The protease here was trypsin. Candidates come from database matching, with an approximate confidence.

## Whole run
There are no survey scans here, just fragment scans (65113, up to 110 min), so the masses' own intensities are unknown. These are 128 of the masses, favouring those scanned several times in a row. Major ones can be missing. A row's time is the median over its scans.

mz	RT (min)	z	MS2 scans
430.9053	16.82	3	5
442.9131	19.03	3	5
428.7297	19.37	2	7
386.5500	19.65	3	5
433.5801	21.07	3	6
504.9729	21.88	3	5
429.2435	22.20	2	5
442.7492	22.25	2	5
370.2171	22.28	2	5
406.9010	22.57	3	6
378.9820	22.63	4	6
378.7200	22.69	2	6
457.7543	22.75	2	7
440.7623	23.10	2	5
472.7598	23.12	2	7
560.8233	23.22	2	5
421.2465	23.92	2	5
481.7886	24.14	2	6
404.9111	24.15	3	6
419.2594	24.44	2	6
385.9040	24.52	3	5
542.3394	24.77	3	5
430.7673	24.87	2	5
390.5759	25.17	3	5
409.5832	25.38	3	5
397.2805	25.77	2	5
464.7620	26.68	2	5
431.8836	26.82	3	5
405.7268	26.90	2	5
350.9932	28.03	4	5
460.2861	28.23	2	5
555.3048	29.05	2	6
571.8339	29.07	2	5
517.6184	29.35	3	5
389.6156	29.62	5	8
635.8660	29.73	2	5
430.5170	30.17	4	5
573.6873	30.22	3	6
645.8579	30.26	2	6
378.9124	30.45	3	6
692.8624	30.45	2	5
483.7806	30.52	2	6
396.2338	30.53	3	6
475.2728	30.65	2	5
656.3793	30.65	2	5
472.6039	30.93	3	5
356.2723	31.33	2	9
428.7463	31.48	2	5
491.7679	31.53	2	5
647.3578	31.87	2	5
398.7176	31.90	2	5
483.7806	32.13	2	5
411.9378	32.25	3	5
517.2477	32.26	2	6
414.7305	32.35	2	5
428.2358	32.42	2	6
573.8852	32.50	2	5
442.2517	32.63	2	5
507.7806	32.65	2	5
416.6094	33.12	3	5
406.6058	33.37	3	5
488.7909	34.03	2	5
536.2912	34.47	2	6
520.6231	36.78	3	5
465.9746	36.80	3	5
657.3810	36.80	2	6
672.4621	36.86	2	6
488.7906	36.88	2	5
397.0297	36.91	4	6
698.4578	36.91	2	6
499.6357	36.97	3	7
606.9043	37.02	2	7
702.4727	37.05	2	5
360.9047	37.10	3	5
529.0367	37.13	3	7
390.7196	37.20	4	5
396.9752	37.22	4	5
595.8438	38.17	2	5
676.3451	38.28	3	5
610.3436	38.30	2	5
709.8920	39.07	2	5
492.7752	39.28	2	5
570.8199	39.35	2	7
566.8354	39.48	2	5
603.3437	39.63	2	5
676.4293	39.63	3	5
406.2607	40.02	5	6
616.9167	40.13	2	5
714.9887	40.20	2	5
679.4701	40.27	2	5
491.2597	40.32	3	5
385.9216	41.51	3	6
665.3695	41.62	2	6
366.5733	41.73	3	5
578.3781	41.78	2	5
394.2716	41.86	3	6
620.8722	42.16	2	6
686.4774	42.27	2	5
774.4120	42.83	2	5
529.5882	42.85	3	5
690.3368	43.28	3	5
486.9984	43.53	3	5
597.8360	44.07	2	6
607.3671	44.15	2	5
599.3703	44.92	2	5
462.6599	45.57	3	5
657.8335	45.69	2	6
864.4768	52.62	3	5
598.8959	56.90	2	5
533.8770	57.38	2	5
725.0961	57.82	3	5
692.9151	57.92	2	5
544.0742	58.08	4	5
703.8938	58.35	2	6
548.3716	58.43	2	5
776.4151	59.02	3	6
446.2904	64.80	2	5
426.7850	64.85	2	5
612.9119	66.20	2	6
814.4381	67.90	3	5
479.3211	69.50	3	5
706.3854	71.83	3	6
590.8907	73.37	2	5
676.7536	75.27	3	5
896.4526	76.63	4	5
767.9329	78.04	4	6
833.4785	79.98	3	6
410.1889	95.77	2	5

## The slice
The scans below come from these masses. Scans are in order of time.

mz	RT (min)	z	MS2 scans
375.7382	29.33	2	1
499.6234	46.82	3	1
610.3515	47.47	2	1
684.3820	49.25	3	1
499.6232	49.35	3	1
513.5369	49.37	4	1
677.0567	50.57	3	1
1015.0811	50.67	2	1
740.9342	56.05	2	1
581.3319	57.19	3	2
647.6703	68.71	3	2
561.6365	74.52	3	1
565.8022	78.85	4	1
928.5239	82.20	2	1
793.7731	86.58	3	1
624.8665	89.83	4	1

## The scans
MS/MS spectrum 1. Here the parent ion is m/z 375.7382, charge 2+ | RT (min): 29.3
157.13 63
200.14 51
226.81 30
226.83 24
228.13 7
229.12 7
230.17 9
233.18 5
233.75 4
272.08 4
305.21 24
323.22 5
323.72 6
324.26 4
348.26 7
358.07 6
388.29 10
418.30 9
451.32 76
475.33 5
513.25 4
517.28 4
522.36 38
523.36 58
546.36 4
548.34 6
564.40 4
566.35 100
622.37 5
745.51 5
Rank 1: no confident match

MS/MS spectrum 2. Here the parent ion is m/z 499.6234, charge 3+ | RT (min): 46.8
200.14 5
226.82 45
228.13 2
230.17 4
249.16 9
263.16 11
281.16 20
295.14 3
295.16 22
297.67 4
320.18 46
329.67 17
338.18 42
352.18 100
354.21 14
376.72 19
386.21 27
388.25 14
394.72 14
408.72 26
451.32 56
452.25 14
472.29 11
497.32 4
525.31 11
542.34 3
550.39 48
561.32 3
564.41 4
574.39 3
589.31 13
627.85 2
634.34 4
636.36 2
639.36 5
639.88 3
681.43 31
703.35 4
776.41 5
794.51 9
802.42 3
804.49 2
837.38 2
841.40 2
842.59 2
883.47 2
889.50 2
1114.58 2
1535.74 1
Rank 1: (tmtpro)-M(ox)HNLMVK(tmtpro) (99%)
Explained peaks: b3++ = 352.18, y1 = 451.32, y2 = 550.39, y3 = 681.43, b4++ = 408.72, b2++ = 295.16, b1 = 452.25, b2 = 589.31, b2-CH4SO = 525.31, y4 = 794.51, b3-CH4SO = 639.36, int. NL-CO = 200.14, b3 = 703.35, a2 = 561.32, int. NL = 228.13

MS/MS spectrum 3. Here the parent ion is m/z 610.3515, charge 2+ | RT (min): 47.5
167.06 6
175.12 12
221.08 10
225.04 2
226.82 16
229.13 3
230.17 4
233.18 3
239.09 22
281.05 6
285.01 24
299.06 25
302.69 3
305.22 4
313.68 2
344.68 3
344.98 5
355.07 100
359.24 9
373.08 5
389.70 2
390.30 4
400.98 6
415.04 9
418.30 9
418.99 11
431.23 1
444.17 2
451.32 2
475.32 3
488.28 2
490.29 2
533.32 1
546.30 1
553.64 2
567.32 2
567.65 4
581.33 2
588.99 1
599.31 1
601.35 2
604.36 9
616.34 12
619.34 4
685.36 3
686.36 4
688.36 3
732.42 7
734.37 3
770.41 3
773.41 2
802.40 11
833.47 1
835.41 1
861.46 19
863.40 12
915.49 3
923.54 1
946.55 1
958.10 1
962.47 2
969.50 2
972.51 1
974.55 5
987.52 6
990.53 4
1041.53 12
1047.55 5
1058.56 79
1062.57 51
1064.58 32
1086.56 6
Rank 1: (tmtpro)-IGEQELAR (99%)
Explained peaks: b5 = 861.46, y1 = 175.12, y5 = 616.34, y7 = 802.40, b1 = 418.30, y3 = 359.24, b3 = 604.36, b4 = 732.42, b6 = 974.55, intact tag = 305.22, a1 = 390.30, y2-NH3 = 229.13, b2 = 475.32, parent-H2O++ = 601.35, y4 = 488.28, y5-NH3 = 599.31, a5 = 833.47, a6 = 946.55

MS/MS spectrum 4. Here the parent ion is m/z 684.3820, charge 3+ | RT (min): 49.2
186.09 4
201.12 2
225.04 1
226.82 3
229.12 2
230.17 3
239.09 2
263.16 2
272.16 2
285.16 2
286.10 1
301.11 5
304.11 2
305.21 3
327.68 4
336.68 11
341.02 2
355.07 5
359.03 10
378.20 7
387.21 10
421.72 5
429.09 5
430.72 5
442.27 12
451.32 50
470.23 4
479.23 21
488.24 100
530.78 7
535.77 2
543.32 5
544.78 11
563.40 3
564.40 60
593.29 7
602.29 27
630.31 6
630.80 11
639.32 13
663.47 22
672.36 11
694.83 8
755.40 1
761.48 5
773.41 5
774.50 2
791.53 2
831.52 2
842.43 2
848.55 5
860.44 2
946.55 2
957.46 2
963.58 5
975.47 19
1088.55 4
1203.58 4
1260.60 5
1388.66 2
Rank 1: (tmtpro)-HTETSDIDGQVIK(tmtpro) (99%)
Explained peaks: b6++ = 488.24, y2 = 564.40, y1 = 451.32, b8++ = 602.29, y3 = 663.47, b6-H2O++ = 479.23, b6 = 975.47, b1 = 442.27, b7++ = 544.78, b3 = 672.36, b9++ = 630.80, b3++ = 336.68, b4++ = 387.21, b10++ = 694.83, b4-H2O++ = 378.20, b8-H2O++ = 593.29, b9 = 1260.60, y5 = 848.55, b2 = 543.32, int. DGQ = 301.11, b4 = 773.41, b5-H2O++ = 421.72, y6 = 963.58, b5++ = 430.72, int. GQ = 186.09, b7 = 1088.55, b3-H2O++ = 327.68, b8 = 1203.58, intact tag = 305.21, b2++ = 272.16, b5 = 860.44, y6-NH3 = 946.55, y4 = 791.53, int. TSD = 304.11, b7-H2O++ = 535.77, y5-NH3 = 831.52, b6-H2O = 957.46, b10 = 1388.66, int. DI = 229.12, b2-H2O++ = 263.16, y4-NH3 = 774.50, b5-H2O = 842.43, int. DI-CO = 201.12, int. GQV = 285.16, b4-H2O = 755.40, int. TSD-H2O = 286.10

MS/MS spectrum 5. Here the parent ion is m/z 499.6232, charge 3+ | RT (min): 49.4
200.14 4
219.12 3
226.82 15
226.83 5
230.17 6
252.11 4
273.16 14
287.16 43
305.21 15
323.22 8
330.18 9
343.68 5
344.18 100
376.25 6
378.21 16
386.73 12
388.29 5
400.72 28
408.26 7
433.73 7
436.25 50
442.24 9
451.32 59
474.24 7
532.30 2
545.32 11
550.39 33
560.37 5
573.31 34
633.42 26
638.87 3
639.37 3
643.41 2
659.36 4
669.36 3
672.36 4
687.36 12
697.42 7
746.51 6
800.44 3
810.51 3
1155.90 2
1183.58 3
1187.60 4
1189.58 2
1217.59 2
Rank 1: (tmtpro)-MHNLM(ox)VK(tmtpro) (99%)
Explained peaks: b3++ = 344.18, y1 = 451.32, b1 = 436.25, b2++ = 287.16, b2 = 573.31, y2 = 550.39, b4++ = 400.72, y3-CH4SO = 633.42, intact tag = 305.21, b3 = 687.36, a2 = 545.32, y3 = 697.42, a1 = 408.26, b5++ = 474.24, y4-CH4SO = 746.51, a3 = 659.36, int. HN = 252.11, b4 = 800.44, y4 = 810.51

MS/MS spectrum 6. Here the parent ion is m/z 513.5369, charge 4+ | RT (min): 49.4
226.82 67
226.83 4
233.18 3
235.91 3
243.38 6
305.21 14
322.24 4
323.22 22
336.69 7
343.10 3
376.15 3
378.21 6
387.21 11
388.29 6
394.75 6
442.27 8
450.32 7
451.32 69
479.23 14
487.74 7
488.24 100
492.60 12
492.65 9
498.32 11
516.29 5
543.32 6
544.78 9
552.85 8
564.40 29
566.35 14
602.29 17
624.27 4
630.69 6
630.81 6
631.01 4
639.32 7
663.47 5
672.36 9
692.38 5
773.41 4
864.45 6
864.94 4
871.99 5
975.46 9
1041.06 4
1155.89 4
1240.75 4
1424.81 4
The same neutral mass as scan 4, at another charge and at about the same time. Recurring here: that scan's b6, b6++, b7++, b8++, b9++, y1, y2 and y3.
Rank 1: (tmtpro)-HTETSDIDGQVIK(tmtpro) (99%)
Explained peaks: b6++ = 488.24, y1 = 451.32, y2 = 564.40, b8++ = 602.29, b6-H2O++ = 479.23, intact tag = 305.21, b4++ = 387.21, b7++ = 544.78, b6 = 975.46, b3 = 672.36, b1 = 442.27, b3++ = 336.69, b4-H2O++ = 378.21, b9++ = 630.81, b2 = 543.32, y3 = 663.47, b4 = 773.41

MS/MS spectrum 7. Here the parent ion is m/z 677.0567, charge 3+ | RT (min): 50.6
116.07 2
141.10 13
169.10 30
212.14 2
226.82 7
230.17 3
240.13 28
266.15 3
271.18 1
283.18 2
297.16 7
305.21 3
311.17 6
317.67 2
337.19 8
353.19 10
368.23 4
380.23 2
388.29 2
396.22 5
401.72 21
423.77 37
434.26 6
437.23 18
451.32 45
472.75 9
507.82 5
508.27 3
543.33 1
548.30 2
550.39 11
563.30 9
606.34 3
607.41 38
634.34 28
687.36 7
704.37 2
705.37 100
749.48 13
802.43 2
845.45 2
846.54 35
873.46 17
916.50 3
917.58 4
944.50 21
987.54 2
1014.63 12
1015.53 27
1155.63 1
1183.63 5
Rank 1: (tmtpro)-Q(deam)EAAPAAAPAPAAGVK(tmtpro) (99%)
Explained peaks: b4 = 705.37, y1 = 451.32, y3 = 607.41, y6++ = 423.77, y6 = 846.54, int. AP = 169.10, b3 = 634.34, int. AAP = 240.13, b8 = 1015.53, b7 = 944.50, b6 = 873.46, int. AP-CO = 141.10, y5 = 749.48, y8 = 1014.63, y2 = 550.39, b2 = 563.30, int. APAP = 337.19, int. PAAG = 297.16, b4-H2O = 687.36, int. AAPA = 311.17, b1 = 434.26, int. PAAGV = 396.22, b10 = 1183.63, y8++ = 507.82, a3 = 606.34, a7 = 916.50, intact tag = 305.21, int. PAP = 266.15, a8 = 987.54, b5 = 802.43, y9++ = 543.33, a10 = 1155.63

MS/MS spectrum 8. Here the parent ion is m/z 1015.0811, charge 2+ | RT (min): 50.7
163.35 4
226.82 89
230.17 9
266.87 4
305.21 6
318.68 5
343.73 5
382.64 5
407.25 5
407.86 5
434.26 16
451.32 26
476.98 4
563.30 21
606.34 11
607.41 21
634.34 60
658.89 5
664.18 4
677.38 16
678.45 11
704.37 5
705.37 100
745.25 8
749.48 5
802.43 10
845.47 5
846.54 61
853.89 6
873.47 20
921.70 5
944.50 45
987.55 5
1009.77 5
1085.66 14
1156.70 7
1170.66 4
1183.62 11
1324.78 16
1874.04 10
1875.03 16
The same neutral mass as scan 7, at another charge and at about the same time. The peaks in common include scan 7's b5, b6, b7, b10, y1, y3, y5 and y6.
Rank 1: (tmtpro)-Q(deam)EAAPAAAPAPAAGVK(tmtpro) (99%)
Explained peaks: b4 = 705.37, y6 = 846.54, b3 = 634.34, b7 = 944.50, y1 = 451.32, y3 = 607.41, b2 = 563.30, b6 = 873.47, y12 = 1324.78, a4 = 677.38, b1 = 434.26, y9 = 1085.66, y4 = 678.45, a3 = 606.34, b10 = 1183.62, b5 = 802.43, y10 = 1156.70, intact tag = 305.21, a6 = 845.47, y5 = 749.48

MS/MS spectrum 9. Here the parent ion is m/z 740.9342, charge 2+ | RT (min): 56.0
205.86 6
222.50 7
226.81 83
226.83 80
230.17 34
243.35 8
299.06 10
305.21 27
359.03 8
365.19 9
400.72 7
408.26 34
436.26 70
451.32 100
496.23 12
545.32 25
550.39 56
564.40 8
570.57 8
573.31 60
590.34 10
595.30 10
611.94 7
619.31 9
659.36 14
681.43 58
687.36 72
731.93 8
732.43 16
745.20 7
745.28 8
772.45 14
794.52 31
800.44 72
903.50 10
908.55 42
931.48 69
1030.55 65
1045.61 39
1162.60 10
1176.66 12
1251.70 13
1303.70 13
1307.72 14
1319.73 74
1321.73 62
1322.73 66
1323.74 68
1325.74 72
Against scan 5, this peptide measures about 15.99 Da lighter. Recurring here: that scan's b1, b2, b3, b4, b4++, y1 and y2. Moved by the same mass: that scan's y3 to 681.43, y4 to 794.52.
Rank 1: (tmtpro)-MHNLMVK(tmtpro) (99%)
Explained peaks: y1 = 451.32, b4 = 800.44, b3 = 687.36, b1 = 436.26, b5 = 931.48, b6 = 1030.55, b2 = 573.31, y3 = 681.43, y2 = 550.39, y5 = 908.55, y6 = 1045.61, a1 = 408.26, y4 = 794.52, intact tag = 305.21, a2 = 545.32, parent-NH3++ = 732.43, a3 = 659.36, a4 = 772.45, int. HNLM = 496.23, int. HNL = 365.19, parent-H2O++ = 731.93, b4++ = 400.72

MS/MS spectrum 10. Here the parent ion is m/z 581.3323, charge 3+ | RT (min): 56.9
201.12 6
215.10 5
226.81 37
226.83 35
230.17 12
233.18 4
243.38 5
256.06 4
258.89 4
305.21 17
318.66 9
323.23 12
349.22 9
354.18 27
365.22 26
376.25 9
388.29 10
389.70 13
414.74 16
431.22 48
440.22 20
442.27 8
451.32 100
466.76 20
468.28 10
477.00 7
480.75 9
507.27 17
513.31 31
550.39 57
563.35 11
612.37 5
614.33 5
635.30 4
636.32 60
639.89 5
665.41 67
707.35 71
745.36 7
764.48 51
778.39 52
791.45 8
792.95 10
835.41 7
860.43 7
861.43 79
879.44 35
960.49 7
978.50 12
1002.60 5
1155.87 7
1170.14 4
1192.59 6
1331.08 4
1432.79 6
Rank 1: (tmtpro)-SDEAATVVDVK(tmtpro) (99%)
Explained peaks: y1 = 451.32, b6-H2O = 861.43, b4 = 707.35, y3 = 665.41, b3 = 636.32, y2 = 550.39, b5 = 778.39, y4 = 764.48, b6 = 879.44, intact tag = 305.21, b2 = 507.27, b7 = 978.50, b7-H2O = 960.49, int. TV = 201.12, b9 = 1192.59, int. VD = 215.10

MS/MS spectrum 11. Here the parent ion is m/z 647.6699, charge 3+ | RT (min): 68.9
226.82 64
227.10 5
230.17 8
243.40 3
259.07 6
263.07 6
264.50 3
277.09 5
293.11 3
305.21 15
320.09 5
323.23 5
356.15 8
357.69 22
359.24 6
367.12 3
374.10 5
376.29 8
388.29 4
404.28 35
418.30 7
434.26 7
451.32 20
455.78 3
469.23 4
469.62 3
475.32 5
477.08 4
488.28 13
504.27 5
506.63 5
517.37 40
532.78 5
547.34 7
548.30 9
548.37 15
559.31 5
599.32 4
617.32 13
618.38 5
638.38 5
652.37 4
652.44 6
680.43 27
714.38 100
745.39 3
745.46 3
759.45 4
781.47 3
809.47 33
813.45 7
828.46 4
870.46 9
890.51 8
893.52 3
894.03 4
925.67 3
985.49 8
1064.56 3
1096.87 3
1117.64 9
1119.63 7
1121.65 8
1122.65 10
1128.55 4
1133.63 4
Rank 1: (tmtpro)-VLYEM(ox)DGVPEELAR (99%)
Explained peaks: y6 = 714.38, b2 = 517.37, b1 = 404.28, b4 = 809.47, b3 = 680.43, y6++ = 357.69, intact tag = 305.21, y4 = 488.28, y5 = 617.32, y8 = 870.46, int. PEE = 356.15, y9 = 985.49, a1 = 376.29, y7 = 813.45, int. EM(ox)-H2O = 259.07, int. M(ox)D = 263.07, y3 = 359.24, a3 = 652.44, int. M(ox)DG = 320.09, int. PE = 227.10, int. EM(ox) = 277.09, b7 = 1128.55, int. PEEL = 469.23, y5-H2O = 599.32, b7-CH4SO = 1064.56, a4 = 781.47, int. YE = 293.11

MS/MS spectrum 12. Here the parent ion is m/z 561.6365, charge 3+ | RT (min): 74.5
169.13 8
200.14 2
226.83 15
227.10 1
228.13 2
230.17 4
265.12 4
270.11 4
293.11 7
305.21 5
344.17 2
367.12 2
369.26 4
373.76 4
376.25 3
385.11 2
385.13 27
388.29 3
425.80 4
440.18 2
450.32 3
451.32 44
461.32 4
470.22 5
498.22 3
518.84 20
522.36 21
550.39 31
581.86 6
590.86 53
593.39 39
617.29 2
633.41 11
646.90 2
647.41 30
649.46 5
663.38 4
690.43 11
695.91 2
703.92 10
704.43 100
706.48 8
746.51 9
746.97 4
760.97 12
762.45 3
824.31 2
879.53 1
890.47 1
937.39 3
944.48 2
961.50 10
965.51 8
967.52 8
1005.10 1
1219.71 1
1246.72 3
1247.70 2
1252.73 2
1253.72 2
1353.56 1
Rank 1: YEFPGDDIPVVK(tmtpro) (99%)
Explained peaks: y1 = 451.32, y2 = 550.39, y4 = 746.51, b2 = 293.11, y3 = 649.46, intact tag = 305.21, a2 = 265.12, y4++ = 373.76, b8 = 937.39, b7 = 824.31, b3 = 440.18

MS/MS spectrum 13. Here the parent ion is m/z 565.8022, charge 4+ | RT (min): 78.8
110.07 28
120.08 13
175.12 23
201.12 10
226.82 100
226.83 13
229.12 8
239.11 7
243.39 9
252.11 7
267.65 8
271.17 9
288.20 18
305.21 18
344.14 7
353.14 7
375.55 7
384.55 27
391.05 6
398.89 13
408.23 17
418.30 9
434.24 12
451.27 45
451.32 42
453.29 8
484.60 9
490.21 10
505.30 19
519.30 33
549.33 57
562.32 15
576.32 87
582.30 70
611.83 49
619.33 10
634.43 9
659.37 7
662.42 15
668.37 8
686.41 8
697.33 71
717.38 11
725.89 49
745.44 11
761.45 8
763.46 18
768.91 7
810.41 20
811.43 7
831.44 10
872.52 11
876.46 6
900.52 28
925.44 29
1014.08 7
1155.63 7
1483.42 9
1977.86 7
Rank 1: (tmtpro)-PFITHHNALDLDMYLR (99%)
Explained peaks: b7++ = 576.32, y5 = 697.33, y4 = 582.30, b2 = 549.33, b8++ = 611.83, b10++ = 725.89, y3 = 451.27, b6++ = 519.30, y7 = 925.44, H immonium = 110.07, b5 = 900.52, b7+++ = 384.55, y1 = 175.12, y6 = 810.41, intact tag = 305.21, b4 = 763.46, y2 = 288.20, b8+++ = 408.23, b3 = 662.42, F immonium = 120.08, y3-NH3 = 434.24, a5 = 872.52, b10-NH3++ = 717.38, int. LD-CO = 201.12, b12-NH3++ = 831.44, int. THHN = 490.21, y2-NH3 = 271.17, a3 = 634.43, b9++ = 668.37, int. LD = 229.12, int. DLD = 344.14, int. TH = 239.11, b9-H2O++ = 659.37, int. HN = 252.11

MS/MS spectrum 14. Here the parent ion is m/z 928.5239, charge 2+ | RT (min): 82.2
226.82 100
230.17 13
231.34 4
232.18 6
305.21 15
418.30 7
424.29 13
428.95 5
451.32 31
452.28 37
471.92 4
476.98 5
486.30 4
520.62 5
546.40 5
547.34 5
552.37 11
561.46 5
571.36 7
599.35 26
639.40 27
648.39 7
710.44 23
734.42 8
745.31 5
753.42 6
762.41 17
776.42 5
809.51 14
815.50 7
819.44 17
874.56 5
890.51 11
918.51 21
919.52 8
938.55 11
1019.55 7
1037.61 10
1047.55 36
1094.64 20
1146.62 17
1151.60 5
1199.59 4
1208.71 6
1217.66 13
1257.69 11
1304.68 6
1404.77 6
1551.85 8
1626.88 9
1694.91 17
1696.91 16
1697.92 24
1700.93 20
Rank 1: (tmtpro)-FFYGVEVASTK(tmtpro) (99%)
Explained peaks: b1 = 452.28, b6 = 1047.55, y1 = 451.32, y3 = 639.40, b2 = 599.35, y4 = 710.44, b5 = 918.51, y8 = 1094.64, b3 = 762.41, b7 = 1146.62, b4 = 819.44, intact tag = 305.21, y5 = 809.51, a1 = 424.29, b8 = 1217.66, a5 = 890.51, y9 = 1257.69, y2 = 552.37, y6 = 938.55, y7 = 1037.61, a3 = 734.42, parent-H2O++ = 919.52, a2 = 571.36, a6 = 1019.55, y10 = 1404.77, b9 = 1304.68

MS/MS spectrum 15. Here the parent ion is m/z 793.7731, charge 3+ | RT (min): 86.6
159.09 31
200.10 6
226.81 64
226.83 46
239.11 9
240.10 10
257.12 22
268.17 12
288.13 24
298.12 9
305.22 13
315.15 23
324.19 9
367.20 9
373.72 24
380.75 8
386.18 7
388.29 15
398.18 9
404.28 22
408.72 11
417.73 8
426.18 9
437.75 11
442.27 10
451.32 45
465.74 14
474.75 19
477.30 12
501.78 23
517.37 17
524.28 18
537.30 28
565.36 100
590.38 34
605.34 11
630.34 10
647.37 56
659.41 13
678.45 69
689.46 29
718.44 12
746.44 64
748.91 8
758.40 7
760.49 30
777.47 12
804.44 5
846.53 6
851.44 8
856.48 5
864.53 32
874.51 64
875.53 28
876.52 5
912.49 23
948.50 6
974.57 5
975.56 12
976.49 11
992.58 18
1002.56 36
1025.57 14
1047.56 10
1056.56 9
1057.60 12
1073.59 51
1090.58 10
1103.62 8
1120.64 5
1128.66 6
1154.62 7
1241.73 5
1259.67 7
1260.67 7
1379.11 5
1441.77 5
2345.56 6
Rank 1: (tmtpro)-VENVQQAWQQWINK(tmtpro) (99%)
Explained peaks: y2 = 565.36, y3 = 678.45, b4 = 746.44, b3 = 647.37, b7 = 1073.59, y1 = 451.32, b6 = 1002.56, y4 = 864.53, W immonium = 159.09, int. WQ = 315.15, b1 = 404.28, int. QQ = 257.12, y5 = 992.58, intact tag = 305.22, a4 = 718.44, y5-NH3 = 975.56, b3-NH3 = 630.34, b7-NH3 = 1056.56, y6-NH3 = 1103.62, b8 isotope = 1260.67, b8 = 1259.67, int. QAW = 386.18, int. QA = 200.10, a6 = 974.57, y6 = 1120.64, b5-H2O = 856.48
Further peaks fit a co-eluting peptide: (tmtpro)-HYQTNVPGIYAIGDVIAGPMLAHK(tmtpro) (4+), giving b2 = 605.34, y3 = 659.41, b6 = 1047.56, y8 = 1128.66, y9 = 1241.73

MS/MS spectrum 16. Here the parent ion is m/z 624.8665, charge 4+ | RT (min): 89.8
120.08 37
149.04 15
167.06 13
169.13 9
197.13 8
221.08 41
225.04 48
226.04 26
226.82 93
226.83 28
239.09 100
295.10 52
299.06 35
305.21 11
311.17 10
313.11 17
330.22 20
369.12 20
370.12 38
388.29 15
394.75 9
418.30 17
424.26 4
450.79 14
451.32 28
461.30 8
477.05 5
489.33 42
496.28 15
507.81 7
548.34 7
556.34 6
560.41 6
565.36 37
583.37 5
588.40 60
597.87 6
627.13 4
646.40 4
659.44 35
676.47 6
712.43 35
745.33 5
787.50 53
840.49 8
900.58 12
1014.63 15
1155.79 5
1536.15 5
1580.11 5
Rank 1: (tmtpro)-IAVAQINPVLADFQFNK(tmtpro) (99%)
Explained peaks: b3 = 588.40, b5 = 787.50, b2 = 489.33, F immonium = 120.08, y2 = 565.36, y3 = 712.43, b4 = 659.44, y1 = 451.32, b1 = 418.30, b7 = 1014.63, int. PVLAD = 496.28, b6 = 900.58, intact tag = 305.21, int. NPV = 311.17, y4 = 840.49, y2-NH3 = 548.34, a3 = 560.41, int. INPV = 424.26

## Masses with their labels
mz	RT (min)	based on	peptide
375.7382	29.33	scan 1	unassigned
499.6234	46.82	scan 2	(tmtpro)-M(ox)HNLMVK(tmtpro)
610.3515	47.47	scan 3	(tmtpro)-IGEQELAR
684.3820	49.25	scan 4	(tmtpro)-HTETSDIDGQVIK(tmtpro)
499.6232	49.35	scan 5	(tmtpro)-MHNLM(ox)VK(tmtpro)
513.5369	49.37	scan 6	(tmtpro)-HTETSDIDGQVIK(tmtpro)
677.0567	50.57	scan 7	(tmtpro)-Q(deam)EAAPAAAPAPAAGVK(tmtpro)
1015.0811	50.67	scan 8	(tmtpro)-Q(deam)EAAPAAAPAPAAGVK(tmtpro)
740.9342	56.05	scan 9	(tmtpro)-MHNLMVK(tmtpro)
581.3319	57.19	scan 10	(tmtpro)-SDEAATVVDVK(tmtpro)
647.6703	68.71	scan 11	(tmtpro)-VLYEM(ox)DGVPEELAR
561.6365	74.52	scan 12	YEFPGDDIPVVK(tmtpro)
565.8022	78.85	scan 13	(tmtpro)-PFITHHNALDLDMYLR
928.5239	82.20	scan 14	(tmtpro)-FFYGVEVASTK(tmtpro)
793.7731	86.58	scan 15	(tmtpro)-VENVQQAWQQWINK(tmtpro)
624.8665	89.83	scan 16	(tmtpro)-IAVAQINPVLADFQFNK(tmtpro)